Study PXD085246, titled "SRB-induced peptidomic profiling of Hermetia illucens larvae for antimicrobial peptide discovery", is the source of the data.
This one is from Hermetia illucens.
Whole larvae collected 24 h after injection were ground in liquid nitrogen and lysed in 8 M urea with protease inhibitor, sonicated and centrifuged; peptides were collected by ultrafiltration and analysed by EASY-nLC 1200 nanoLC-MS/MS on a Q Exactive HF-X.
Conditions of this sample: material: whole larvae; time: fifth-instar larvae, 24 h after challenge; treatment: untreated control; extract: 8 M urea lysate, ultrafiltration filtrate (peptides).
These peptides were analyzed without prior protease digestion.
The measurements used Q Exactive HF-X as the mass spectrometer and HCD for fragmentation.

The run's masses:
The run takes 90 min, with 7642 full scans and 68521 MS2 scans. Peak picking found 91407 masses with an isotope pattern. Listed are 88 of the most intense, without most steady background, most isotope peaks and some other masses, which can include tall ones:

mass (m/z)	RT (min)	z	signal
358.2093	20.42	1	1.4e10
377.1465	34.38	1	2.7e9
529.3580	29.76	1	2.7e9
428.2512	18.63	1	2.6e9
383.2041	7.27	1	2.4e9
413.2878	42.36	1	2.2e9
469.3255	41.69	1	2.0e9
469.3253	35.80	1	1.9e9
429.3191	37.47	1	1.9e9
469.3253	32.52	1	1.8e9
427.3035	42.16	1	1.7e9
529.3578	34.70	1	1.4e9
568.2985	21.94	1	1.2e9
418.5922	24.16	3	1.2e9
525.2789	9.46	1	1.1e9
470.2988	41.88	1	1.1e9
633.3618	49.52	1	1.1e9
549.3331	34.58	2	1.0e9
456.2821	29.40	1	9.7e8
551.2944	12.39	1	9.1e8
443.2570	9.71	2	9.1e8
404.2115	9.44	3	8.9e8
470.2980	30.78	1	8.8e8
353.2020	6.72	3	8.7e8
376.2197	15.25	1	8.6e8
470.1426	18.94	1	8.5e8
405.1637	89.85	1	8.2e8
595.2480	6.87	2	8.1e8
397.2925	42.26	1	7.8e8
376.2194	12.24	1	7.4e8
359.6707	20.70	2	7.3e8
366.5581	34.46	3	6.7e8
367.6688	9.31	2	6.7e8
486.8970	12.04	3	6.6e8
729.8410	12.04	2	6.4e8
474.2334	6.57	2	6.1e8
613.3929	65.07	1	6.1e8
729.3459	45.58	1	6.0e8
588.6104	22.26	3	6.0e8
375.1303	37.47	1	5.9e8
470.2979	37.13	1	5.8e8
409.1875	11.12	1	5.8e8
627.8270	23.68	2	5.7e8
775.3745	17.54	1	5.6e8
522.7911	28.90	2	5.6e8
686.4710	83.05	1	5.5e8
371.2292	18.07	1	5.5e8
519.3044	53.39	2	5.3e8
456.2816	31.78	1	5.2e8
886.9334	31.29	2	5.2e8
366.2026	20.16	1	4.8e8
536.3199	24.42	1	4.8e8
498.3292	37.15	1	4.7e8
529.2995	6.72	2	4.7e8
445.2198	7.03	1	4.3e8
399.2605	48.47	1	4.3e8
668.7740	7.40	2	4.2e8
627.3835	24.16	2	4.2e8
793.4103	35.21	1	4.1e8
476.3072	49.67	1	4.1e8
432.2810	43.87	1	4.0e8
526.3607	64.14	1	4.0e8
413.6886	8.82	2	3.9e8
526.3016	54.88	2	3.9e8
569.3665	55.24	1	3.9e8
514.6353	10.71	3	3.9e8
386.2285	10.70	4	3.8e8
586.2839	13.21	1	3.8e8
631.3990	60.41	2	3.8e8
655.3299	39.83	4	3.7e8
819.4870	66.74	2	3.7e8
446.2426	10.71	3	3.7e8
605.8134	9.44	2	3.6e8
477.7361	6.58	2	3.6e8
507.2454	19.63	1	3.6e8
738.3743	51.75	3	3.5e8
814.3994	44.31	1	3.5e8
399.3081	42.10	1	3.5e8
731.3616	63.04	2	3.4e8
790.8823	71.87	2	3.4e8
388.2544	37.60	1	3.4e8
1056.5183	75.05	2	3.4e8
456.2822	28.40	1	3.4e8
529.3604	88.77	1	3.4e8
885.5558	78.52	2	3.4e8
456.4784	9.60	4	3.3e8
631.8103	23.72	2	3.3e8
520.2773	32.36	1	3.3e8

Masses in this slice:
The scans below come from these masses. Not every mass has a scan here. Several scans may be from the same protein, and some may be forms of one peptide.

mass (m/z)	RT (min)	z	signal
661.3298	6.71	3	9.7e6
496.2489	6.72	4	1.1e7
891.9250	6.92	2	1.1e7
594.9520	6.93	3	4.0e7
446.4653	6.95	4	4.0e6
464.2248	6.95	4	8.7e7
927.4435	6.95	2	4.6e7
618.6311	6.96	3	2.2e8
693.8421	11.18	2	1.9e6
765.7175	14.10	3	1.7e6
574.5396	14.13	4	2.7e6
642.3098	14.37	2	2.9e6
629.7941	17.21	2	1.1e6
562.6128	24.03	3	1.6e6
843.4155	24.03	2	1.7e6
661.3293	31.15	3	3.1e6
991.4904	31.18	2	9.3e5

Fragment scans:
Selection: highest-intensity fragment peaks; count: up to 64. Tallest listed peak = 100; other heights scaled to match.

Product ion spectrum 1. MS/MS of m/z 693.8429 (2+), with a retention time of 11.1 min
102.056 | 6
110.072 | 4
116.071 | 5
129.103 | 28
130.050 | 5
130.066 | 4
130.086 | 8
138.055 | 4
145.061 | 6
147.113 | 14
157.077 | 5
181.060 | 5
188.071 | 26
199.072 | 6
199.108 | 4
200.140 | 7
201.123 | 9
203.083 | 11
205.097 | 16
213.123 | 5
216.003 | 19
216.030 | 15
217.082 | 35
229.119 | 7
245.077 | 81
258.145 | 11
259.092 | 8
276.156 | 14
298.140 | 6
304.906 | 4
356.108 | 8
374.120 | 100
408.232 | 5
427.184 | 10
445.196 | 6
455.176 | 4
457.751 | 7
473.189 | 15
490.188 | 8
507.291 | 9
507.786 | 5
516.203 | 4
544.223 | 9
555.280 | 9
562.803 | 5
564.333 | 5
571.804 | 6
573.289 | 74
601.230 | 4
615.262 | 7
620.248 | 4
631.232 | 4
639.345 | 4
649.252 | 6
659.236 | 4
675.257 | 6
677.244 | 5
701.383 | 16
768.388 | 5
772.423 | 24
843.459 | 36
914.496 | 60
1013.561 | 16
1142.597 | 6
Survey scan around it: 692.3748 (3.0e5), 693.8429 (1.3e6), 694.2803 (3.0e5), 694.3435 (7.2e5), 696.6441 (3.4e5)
Peak labels: 147.113 = y1+, 276.156 = y2+, 573.289 = y5+, 701.383 = y6+, 772.423 = y7+, 843.459 = y8+, 914.496 = y9+, 457.751 = y9++, 1013.561 = y10+, 507.291 = y10++, 1142.597 = y11+, 571.804 = y11++, 245.077 = b2+, 374.120 = b3+, 473.189 = b4+, 544.223 = b5+, 615.262 = b6+, 129.103 = y1-H2O+, 130.086 = y1-NH3+, 258.145 = y2-H2O+, 555.280 = y5-H2O+, 562.803 = y11-H2O++, 356.108 = b3-H2O+, 455.176 = b4-H2O+, 217.082 = a2+, 445.196 = a4+, 200.140 = AK internal, 201.123 = EV-CO internal, 229.119 = EV internal, 259.092 = EE internal, 298.140 = PAE internal, 427.184 = PAEE internal, 102.056 = immonium E
Candidates, best first:
* DEEVAAAKPAEEK (99%)
Protein: Uncharacterized protein (HERILL_LOCUS12798, A0A7R8YZB4)

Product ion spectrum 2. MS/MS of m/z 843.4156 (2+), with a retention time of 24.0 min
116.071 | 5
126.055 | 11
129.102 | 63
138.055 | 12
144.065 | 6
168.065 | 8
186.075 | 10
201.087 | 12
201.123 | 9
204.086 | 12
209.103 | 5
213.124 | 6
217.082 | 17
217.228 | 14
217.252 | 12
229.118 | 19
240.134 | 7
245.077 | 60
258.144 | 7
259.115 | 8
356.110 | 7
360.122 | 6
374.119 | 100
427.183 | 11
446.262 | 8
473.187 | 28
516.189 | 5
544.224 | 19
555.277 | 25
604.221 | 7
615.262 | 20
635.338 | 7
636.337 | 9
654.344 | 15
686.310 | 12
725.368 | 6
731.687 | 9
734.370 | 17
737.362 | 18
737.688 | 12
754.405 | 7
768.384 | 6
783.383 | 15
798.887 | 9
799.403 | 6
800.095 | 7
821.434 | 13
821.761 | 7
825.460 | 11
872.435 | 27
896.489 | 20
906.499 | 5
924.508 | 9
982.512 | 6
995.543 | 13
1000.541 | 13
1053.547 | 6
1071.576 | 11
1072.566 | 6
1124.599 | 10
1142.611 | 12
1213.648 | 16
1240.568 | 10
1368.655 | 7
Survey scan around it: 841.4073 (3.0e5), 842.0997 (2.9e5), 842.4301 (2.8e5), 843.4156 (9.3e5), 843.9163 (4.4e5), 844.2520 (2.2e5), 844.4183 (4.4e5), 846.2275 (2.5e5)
Against scan 1, the neutral mass is about 299.15 Da heavier. Recurring here: that scan's b2+, b3+, b4+, b5+ and b6+. Shifted by that mass: that scan's y1+ to 446.262 (y4+ here), y5+ to 872.435 (y8+ here), y6+ to 1000.541 (y9+ here), y7+ to 1071.576 (y10+ here), y8+ to 1142.611 (y11+ here).
Peak labels: 446.262 = y4+, 872.435 = y8+, 1000.541 = y9+, 1071.576 = y10+, 1142.611 = y11+, 1213.648 = y12+, 245.077 = b2+, 374.119 = b3+, 473.187 = b4+, 544.224 = b5+, 615.262 = b6+, 686.310 = b7+, 1240.568 = b12+, 1368.655 = b13+, 734.370 = b14++, 798.887 = b15++, 201.087 = y2-H2O+, 982.512 = y9-H2O+, 1053.547 = y10-H2O+, 1124.599 = y11-H2O+, 356.110 = b3-H2O+, 725.368 = b14-H2O++, 217.082 = a2+, 201.123 = EV-CO internal, 229.118 = EV internal, 240.134 = EK-H2O internal, 258.144 = EK internal, 427.183 = PAEE internal, 555.277 = PAEEK internal, 654.344 = PAEEKV internal
Candidates, best first:
* DEEVAAAKPAEEKVEA (99%)
Protein: Uncharacterized protein (HERILL_LOCUS12798, A0A7R8YZB4)

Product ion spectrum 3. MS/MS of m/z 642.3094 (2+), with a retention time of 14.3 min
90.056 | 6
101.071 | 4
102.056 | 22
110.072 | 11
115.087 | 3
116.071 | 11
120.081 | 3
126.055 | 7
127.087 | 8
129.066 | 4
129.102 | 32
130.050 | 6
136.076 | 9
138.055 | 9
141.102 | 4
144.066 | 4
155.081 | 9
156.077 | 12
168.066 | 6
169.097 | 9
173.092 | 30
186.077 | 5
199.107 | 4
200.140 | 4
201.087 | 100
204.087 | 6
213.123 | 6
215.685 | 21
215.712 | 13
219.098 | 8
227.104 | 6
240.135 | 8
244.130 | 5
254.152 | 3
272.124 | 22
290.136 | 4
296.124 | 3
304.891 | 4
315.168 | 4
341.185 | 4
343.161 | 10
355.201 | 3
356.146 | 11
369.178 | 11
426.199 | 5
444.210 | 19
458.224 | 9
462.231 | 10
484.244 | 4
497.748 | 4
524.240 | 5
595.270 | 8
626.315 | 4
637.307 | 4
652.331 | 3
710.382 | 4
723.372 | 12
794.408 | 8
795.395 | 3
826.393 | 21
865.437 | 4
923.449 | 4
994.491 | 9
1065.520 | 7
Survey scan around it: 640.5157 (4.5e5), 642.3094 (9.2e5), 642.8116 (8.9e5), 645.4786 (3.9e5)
Peak labels: 90.056 = y1+, 219.098 = y2+, 290.136 = y3+, 458.224 = y5+, 201.087 = b2+, 272.124 = b3+, 343.161 = b4+, 826.393 = b8+, 923.449 = b9+, 462.231 = b9++, 994.491 = b10+, 497.748 = b10++, 1065.520 = b11+, 173.092 = a2+, 244.130 = a3+, 315.168 = a4+, 141.102 = PA-CO internal, 169.097 = PA internal, 199.107 = PE-CO internal, 200.140 = AK internal, 227.104 = PE internal, 240.135 = PAA internal, 355.201 = KPE internal, 356.146 = PEE internal, 369.178 = EPAA internal, 484.244 = KPEE internal, 524.240 = PEEPA internal, 595.270 = PEEPAA internal, 102.056 = immonium E
Candidates, best first:
* AEAAKPEEPAAEA (99%)
Protein: Uncharacterized protein (HERILL_LOCUS12798, A0A7R8YZB4)

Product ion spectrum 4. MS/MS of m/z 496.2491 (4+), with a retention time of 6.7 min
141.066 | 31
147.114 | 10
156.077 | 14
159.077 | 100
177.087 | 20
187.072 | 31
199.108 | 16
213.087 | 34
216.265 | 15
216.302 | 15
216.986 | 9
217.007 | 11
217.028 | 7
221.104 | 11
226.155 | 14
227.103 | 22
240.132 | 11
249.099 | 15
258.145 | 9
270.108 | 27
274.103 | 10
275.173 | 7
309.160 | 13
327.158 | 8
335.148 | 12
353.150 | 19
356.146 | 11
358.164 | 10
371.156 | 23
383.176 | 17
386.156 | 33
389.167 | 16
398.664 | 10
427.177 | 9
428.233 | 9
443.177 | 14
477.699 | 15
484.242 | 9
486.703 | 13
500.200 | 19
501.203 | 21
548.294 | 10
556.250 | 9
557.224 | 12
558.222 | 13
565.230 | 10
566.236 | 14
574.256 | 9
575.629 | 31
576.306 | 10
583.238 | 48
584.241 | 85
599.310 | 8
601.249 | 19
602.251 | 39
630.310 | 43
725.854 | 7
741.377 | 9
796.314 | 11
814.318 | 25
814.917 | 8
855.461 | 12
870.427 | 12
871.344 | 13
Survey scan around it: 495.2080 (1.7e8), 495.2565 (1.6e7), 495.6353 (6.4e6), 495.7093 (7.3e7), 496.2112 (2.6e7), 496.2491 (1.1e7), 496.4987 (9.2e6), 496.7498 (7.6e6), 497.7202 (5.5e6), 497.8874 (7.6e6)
Peak labels: 147.114 = y1+, 275.173 = y2+, 630.310 = y5+, 855.461 = y7+, 428.233 = y7++, 575.629 = y14+++, 599.310 = y15+++, 187.072 = b2+, 258.145 = y2-NH3+, 741.377 = y6-NH3+, 484.242 = y8-NH3++, 159.077 = a2+, 356.146 = PEE internal
Candidates, best first:
* ADAPEEKKEEPKPEEQK (90%)
Protein: Uncharacterized protein (HERILL_LOCUS12798, A0A7R8YZB4)

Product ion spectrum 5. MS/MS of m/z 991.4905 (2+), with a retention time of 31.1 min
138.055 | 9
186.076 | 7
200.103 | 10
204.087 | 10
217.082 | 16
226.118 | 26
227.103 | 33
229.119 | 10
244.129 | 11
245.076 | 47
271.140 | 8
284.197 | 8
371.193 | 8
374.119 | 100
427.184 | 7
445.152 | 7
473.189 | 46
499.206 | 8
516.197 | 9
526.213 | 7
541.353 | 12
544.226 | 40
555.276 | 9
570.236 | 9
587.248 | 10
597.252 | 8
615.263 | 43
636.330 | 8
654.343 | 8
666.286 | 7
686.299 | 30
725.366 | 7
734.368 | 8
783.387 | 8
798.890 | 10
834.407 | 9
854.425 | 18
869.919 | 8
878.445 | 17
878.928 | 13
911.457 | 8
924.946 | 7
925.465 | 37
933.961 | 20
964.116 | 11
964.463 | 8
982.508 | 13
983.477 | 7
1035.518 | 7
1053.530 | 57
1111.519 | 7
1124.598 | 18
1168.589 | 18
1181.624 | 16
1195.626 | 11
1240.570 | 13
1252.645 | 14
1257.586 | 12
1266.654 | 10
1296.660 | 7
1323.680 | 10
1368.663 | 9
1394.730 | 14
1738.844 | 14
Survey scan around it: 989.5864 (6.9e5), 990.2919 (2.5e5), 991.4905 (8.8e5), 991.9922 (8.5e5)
Against scan 2, this peptide measures about 296.15 Da heavier. Recurring here: scan 2's b4+, b5+, b6+, b7+, b12+, b13+, b14++ and b15++. Shifted by that mass: that scan's y8+ to 1168.589 (y11+ here).
Peak labels: 244.129 = y2+, 1168.589 = y11+, 245.076 = b2+, 374.119 = b3+, 473.189 = b4+, 544.226 = b5+, 615.263 = b6+, 686.299 = b7+, 911.457 = b9+, 1111.519 = b11+, 1240.570 = b12+, 1368.663 = b13+, 734.368 = b14++, 798.890 = b15++, 834.407 = b16++, 1738.844 = b17+, 869.919 = b17++, 933.961 = b18++, 226.118 = y2-H2O+, 227.103 = y2-NH3+, 854.425 = y8-NH3+, 983.477 = y9-NH3+, 1053.530 = y10-H2O+, 925.465 = y18-NH3++, 526.213 = b5-H2O+, 597.252 = b6-H2O+, 964.463 = b10-H2O+, 725.366 = b14-H2O++, 924.946 = b18-H2O++, 217.082 = a2+, 200.103 = AQ internal, 229.119 = EV internal, 271.140 = AAQ internal, 371.193 = EVAA internal, 427.184 = PAEE internal, 555.276 = PAEEK internal, 654.343 = PAEEKV internal
Candidates, best first:
* DEEVAAAKPAEEKVEAAQP (99%)
Protein: Uncharacterized protein (HERILL_LOCUS12798, A0A7R8YZB4)

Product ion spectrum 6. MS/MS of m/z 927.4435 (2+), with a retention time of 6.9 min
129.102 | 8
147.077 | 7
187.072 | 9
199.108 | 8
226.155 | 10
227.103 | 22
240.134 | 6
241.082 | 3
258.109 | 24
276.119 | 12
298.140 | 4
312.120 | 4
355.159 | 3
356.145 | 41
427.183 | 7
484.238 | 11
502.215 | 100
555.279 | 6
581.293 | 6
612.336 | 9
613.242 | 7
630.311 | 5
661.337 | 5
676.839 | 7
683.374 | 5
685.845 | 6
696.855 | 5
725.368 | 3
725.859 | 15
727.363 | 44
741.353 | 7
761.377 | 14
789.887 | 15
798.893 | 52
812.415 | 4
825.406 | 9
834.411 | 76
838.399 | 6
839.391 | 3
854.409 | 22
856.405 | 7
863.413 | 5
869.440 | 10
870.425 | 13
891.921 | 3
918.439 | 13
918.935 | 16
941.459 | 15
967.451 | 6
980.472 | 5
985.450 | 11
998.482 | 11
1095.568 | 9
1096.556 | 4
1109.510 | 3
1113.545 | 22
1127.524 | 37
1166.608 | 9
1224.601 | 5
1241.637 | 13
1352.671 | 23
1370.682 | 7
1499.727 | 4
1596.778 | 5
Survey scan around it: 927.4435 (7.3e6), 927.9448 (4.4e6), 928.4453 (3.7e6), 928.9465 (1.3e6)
Relative to scan 4, the neutral mass is about 128.09 Da lighter. Shared peaks include scan 4's b2+. Shifted by that mass: scan 4's y2+ to 147.077 (y1+ here), y5+ to 502.215 (y4+ here), y7+ to 727.363 (y6+ here).
Peak labels: 147.077 = y1+, 276.119 = y2+, 502.215 = y4+, 630.311 = y5+, 727.363 = y6+, 856.405 = y7+, 985.450 = y8+, 1113.545 = y9+, 1241.637 = y10+, 1370.682 = y11+, 685.845 = y11++, 1499.727 = y12+, 1596.778 = y13+, 798.893 = y13++, 834.411 = y14++, 891.921 = y15++, 187.072 = b2+, 258.109 = b3+, 355.159 = b4+, 613.242 = b6+, 869.440 = b8+, 998.482 = b9+, 1127.524 = b10+, 1352.671 = b12+, 676.839 = b12++, 725.368 = b13++, 789.887 = b14++, 854.409 = b15++, 838.399 = y7-H2O+, 825.406 = y14-H2O++, 980.472 = b9-H2O+, 1109.510 = b10-H2O+, 918.439 = parent-H2O++, 918.935 = parent-NH3++, 199.108 = PE-CO internal, 226.155 = PK internal, 227.103 = PE internal, 298.140 = APE internal, 356.145 = PEE internal, 427.183 = APEE internal, 484.238 = PEEK internal, 581.293 = PKPEE internal, 612.336 = PEEKK internal
Candidates, best first:
* ADAPEEKKEEPKPEEQ (99%)
Protein: Uncharacterized protein (HERILL_LOCUS12798, A0A7R8YZB4)

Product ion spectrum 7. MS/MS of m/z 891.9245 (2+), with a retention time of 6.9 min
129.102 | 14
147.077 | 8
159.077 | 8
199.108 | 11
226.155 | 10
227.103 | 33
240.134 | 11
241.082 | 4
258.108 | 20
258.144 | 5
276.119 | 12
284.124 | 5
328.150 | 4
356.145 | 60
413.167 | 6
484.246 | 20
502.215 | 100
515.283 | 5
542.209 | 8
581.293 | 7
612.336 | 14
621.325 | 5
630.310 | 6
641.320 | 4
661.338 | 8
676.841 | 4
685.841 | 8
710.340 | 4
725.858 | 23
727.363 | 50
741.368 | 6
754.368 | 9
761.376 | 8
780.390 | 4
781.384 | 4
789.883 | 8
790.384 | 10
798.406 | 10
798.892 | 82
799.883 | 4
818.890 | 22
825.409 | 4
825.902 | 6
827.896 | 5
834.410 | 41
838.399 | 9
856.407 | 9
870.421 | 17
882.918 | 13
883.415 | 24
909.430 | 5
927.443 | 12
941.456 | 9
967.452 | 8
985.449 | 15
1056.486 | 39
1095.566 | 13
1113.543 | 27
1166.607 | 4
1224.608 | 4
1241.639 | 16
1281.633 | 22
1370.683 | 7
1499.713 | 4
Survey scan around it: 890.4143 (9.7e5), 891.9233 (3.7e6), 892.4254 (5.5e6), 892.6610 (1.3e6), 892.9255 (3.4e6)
Relative to scan 6, the neutral mass is about 71.04 Da lighter. Recurring here: scan 6's y8+, y9+, y10+, y11+, y11++, y12+, y13++ and y14++. Moved by the same mass: that scan's b4+ to 284.124 (b3+ here), b6+ to 542.209 (b5+ here), b8+ to 798.406 (b7+ here), b9+ to 927.443 (b8+ here), b10+ to 1056.486 (b9+ here).
Peak labels: 147.077 = y1+, 276.119 = y2+, 502.215 = y4+, 630.310 = y5+, 727.363 = y6+, 856.407 = y7+, 985.449 = y8+, 1113.543 = y9+, 1241.639 = y10+, 621.325 = y10++, 1370.683 = y11+, 685.841 = y11++, 1499.713 = y12+, 798.892 = y13++, 834.410 = y14++, 284.124 = b3+, 413.167 = b4+, 542.209 = b5+, 798.406 = b7+, 927.443 = b8+, 1056.486 = b9+, 1281.633 = b11+, 641.320 = b11++, 754.368 = b13++, 818.890 = b14++, 258.108 = y2-H2O+, 710.340 = y6-NH3+, 838.399 = y7-H2O+, 1224.608 = y10-NH3+, 676.841 = y11-H2O++, 789.883 = y13-H2O++, 790.384 = y13-NH3++, 825.409 = y14-H2O++, 825.902 = y14-NH3++, 780.390 = b7-H2O+, 909.430 = b8-H2O+, 159.077 = a2+, 882.918 = parent-H2O++, 883.415 = parent-NH3++, 199.108 = PE-CO internal, 226.155 = PK internal, 227.103 = PE internal, 240.134 = EK-H2O internal, 258.144 = EK internal, 356.145 = PEE internal, 515.283 = EEKK internal, 581.293 = PKPEE internal, 612.336 = PEEKK internal
Candidates, best first:
* DAPEEKKEEPKPEEQ (99%)
Protein: Uncharacterized protein (HERILL_LOCUS12798, A0A7R8YZB4)

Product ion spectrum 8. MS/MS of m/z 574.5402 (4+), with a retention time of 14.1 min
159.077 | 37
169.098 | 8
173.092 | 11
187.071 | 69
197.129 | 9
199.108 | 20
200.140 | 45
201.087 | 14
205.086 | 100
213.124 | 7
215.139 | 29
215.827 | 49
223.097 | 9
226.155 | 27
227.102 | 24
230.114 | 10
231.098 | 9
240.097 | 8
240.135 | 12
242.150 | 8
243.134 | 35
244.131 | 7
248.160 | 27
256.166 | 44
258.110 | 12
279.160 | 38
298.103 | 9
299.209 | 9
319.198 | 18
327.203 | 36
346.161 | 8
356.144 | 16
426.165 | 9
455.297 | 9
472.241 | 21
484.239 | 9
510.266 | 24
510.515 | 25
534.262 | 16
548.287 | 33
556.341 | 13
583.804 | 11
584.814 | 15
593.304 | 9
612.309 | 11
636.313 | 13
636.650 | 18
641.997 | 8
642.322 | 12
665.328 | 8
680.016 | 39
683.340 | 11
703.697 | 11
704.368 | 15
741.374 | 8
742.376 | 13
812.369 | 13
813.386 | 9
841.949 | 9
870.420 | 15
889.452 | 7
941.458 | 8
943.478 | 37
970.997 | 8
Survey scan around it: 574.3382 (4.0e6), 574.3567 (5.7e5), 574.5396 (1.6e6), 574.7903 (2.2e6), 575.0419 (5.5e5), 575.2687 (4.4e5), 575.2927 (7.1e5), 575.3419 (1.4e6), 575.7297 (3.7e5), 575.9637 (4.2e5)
Relative to scan 4, this peptide measures about 313.16 Da heavier. Recurring here: that scan's b2+. Shifted by that mass, divided by the ion's charge: that scan's y5+ to 943.478 (y8+ here), y7++ to 584.814 (y10++ here), y14+++ to 680.016 (y17+++ here), y15+++ to 703.697 (y18+++ here).
Peak labels: 943.478 = y8+, 472.241 = y8++, 584.814 = y10++, 841.949 = y14++, 970.997 = y16++, 680.016 = y17+++, 510.266 = y17++++, 703.697 = y18+++, 187.071 = b2+, 258.110 = b3+, 243.134 = y2-H2O+, 240.097 = b3-H2O+, 159.077 = a2+, 230.114 = a3+, 356.144 = PEE internal, 484.239 = PEEK internal, 683.340 = PEEQKA internal, 741.374 = PEEKKE internal, 510.515 = y17++++ isotope
Candidates, best first:
* ADAPEEKKEEPKPEEQKAEL (90%)
Protein: Uncharacterized protein (HERILL_LOCUS12798, A0A7R8YZB4)

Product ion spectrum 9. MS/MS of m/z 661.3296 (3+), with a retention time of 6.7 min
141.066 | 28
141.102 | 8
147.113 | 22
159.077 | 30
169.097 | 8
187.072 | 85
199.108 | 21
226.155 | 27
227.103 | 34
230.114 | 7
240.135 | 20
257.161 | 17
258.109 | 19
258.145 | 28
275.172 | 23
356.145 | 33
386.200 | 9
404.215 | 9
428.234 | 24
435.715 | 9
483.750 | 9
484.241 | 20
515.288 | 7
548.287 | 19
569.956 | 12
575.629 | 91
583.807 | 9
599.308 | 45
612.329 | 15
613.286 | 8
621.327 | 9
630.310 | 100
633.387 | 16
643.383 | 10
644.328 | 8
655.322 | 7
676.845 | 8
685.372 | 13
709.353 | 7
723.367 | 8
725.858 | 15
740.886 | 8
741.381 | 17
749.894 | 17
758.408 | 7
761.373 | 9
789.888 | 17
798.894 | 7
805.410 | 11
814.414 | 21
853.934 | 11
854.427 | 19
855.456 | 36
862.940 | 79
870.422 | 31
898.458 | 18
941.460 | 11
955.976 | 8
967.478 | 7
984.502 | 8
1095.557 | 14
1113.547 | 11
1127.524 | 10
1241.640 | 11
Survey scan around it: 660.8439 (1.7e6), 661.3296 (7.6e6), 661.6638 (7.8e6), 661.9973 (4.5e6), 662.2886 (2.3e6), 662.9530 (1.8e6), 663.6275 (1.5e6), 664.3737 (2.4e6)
The same neutral mass as scan 4, at another charge and at about the same time. Shared peaks include that scan's b2+, y1+, y2+, y5+, y7+, y7++, y14+++ and y15+++.
Peak labels: 147.113 = y1+, 275.172 = y2+, 404.215 = y3+, 630.310 = y5+, 758.408 = y6+, 855.456 = y7+, 428.234 = y7++, 984.502 = y8+, 1113.547 = y9+, 1241.640 = y10+, 621.327 = y10++, 685.372 = y11++, 749.894 = y12++, 814.414 = y13++, 862.940 = y14++, 575.629 = y14+++, 898.458 = y15++, 599.308 = y15+++, 955.976 = y16++, 187.072 = b2+, 258.109 = b3+, 1127.524 = b10+, 676.845 = b12++, 789.888 = b14++, 257.161 = y2-H2O+, 258.145 = y2-NH3+, 613.286 = y5-NH3+, 741.381 = y6-NH3+, 967.478 = y8-NH3+, 483.750 = y8-H2O++, 484.241 = y8-NH3++, 740.886 = y12-H2O++, 805.410 = y13-H2O++, 853.934 = y14-H2O++, 854.427 = y14-NH3++, 159.077 = a2+, 230.114 = a3+, 655.322 = parent-H2O+++, 141.102 = AP-CO internal, 169.097 = AP internal, 199.108 = PE-CO internal, 226.155 = PK internal, 227.103 = PE internal, 356.145 = PEE internal, 709.353 = PKPEEQ internal
Candidates, best first:
* ADAPEEKKEEPKPEEQK (99%)
Protein: Uncharacterized protein (HERILL_LOCUS12798, A0A7R8YZB4)

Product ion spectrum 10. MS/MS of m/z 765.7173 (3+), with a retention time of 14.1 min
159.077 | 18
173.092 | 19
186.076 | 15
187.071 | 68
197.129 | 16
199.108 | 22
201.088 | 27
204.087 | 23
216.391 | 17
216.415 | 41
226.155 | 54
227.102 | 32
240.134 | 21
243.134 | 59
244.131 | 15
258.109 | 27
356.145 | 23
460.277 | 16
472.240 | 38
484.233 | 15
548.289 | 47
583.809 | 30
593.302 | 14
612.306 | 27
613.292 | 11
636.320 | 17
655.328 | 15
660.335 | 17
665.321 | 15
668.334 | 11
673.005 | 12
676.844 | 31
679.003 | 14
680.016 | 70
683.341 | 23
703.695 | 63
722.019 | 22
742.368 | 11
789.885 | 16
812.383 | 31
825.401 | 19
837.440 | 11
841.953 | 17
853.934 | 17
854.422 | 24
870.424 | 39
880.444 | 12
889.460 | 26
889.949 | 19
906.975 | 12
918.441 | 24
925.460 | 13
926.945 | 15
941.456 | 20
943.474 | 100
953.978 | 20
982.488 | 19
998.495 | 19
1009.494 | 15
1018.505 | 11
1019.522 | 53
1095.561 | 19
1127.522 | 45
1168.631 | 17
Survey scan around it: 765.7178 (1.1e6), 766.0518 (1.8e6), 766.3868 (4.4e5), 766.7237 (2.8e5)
The same neutral mass as scan 8, at another charge and at about the same time. Recurring here: that scan's b2+, b3+, y8+, y8++, y14++, y17+++ and y18+++.
Peak labels: 460.277 = y4+, 943.474 = y8+, 472.240 = y8++, 1168.631 = y10+, 841.953 = y14++, 1019.522 = y17++, 680.016 = y17+++, 703.695 = y18+++, 187.071 = b2+, 258.109 = b3+, 1127.522 = b10+, 676.844 = b12++, 789.885 = b14++, 918.441 = b16++, 982.488 = b17++, 243.134 = y2-H2O+, 925.460 = y8-H2O+, 1009.494 = b18-NH3++, 159.077 = a2+, 356.145 = PEE internal, 683.341 = PEEQKA internal
Candidates, best first:
* ADAPEEKKEEPKPEEQKAEL (99%)
Protein: Uncharacterized protein (HERILL_LOCUS12798, A0A7R8YZB4)

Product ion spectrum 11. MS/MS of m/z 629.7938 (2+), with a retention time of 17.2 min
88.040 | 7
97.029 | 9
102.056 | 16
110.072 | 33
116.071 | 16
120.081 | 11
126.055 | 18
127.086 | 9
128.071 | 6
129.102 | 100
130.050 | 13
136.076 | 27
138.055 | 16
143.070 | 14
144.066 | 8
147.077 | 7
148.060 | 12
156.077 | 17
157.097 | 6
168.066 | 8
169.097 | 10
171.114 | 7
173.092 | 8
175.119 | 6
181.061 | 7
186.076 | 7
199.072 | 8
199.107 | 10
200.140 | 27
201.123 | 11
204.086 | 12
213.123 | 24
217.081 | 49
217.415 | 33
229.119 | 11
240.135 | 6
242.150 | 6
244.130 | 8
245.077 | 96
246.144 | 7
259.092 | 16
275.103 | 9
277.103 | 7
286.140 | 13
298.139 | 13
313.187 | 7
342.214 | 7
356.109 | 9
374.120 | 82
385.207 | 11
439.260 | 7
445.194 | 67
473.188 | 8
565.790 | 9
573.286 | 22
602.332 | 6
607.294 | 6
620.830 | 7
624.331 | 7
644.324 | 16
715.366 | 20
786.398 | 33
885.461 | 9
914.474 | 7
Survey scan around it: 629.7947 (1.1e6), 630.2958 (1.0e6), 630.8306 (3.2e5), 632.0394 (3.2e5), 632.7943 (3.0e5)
Relative to scan 1, this peptide measures about 128.10 Da lighter. The peaks in common include scan 1's b2+, b3+ and b4+. Shifted by that mass: scan 1's y2+ to 148.060 (y1+ here), y5+ to 445.194 (y4+ here), y6+ to 573.286 (y5+ here), y7+ to 644.324 (y6+ here), y8+ to 715.366 (y7+ here).
Peak labels: 148.060 = y1+, 277.103 = y2+, 445.194 = y4+, 573.286 = y5+, 644.324 = y6+, 715.366 = y7+, 786.398 = y8+, 885.461 = y9+, 245.077 = b2+, 374.120 = b3+, 473.188 = b4+, 130.050 = y1-H2O+, 259.092 = y2-H2O+, 356.109 = b3-H2O+, 88.040 = a1+, 217.081 = a2+, 169.097 = PA internal, 171.114 = VA internal, 200.140 = AK internal, 201.123 = EV-CO internal, 229.119 = EV internal, 242.150 = VAA internal, 298.139 = PAE internal, 313.187 = VAAA internal, 342.214 = AAAK internal, 102.056 = immonium E
Candidates, best first:
* DEEVAAAKPAEE (99%)
Protein: Uncharacterized protein (HERILL_LOCUS12798, A0A7R8YZB4)

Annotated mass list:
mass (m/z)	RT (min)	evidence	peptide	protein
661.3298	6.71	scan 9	ADAPEEKKEEPKPEEQK	Uncharacterized protein (A0A7R8YZB4)
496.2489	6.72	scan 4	ADAPEEKKEEPKPEEQK	Uncharacterized protein (A0A7R8YZB4)
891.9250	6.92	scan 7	DAPEEKKEEPKPEEQ	Uncharacterized protein (A0A7R8YZB4)
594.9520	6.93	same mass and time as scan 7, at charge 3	DAPEEKKEEPKPEEQ	Uncharacterized protein (A0A7R8YZB4)
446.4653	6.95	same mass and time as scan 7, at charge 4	DAPEEKKEEPKPEEQ	Uncharacterized protein (A0A7R8YZB4)
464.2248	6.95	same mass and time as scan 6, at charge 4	ADAPEEKKEEPKPEEQ	Uncharacterized protein (A0A7R8YZB4)
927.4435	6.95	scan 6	ADAPEEKKEEPKPEEQ	Uncharacterized protein (A0A7R8YZB4)
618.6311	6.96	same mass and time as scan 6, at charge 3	ADAPEEKKEEPKPEEQ	Uncharacterized protein (A0A7R8YZB4)
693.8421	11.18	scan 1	DEEVAAAKPAEEK	Uncharacterized protein (A0A7R8YZB4)
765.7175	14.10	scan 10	ADAPEEKKEEPKPEEQKAEL	Uncharacterized protein (A0A7R8YZB4)
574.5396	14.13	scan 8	ADAPEEKKEEPKPEEQKAEL	Uncharacterized protein (A0A7R8YZB4)
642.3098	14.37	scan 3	AEAAKPEEPAAEA	Uncharacterized protein (A0A7R8YZB4)
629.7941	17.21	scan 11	DEEVAAAKPAEE	Uncharacterized protein (A0A7R8YZB4)
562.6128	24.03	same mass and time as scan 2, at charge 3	DEEVAAAKPAEEKVEA	Uncharacterized protein (A0A7R8YZB4)
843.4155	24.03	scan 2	DEEVAAAKPAEEKVEA	Uncharacterized protein (A0A7R8YZB4)
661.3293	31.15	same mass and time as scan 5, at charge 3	DEEVAAAKPAEEKVEAAQP	Uncharacterized protein (A0A7R8YZB4)
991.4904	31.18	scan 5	DEEVAAAKPAEEKVEAAQP	Uncharacterized protein (A0A7R8YZB4)

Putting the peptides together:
- Scans 1, 2, 3, 4, 5, 6, 7, 8, 9, 10 and 11: 9 peptides of Uncharacterized protein (HERILL_LOCUS12798, A0A7R8YZB4). These scans cover residues 96-127 and 151-170 of its 382 residues.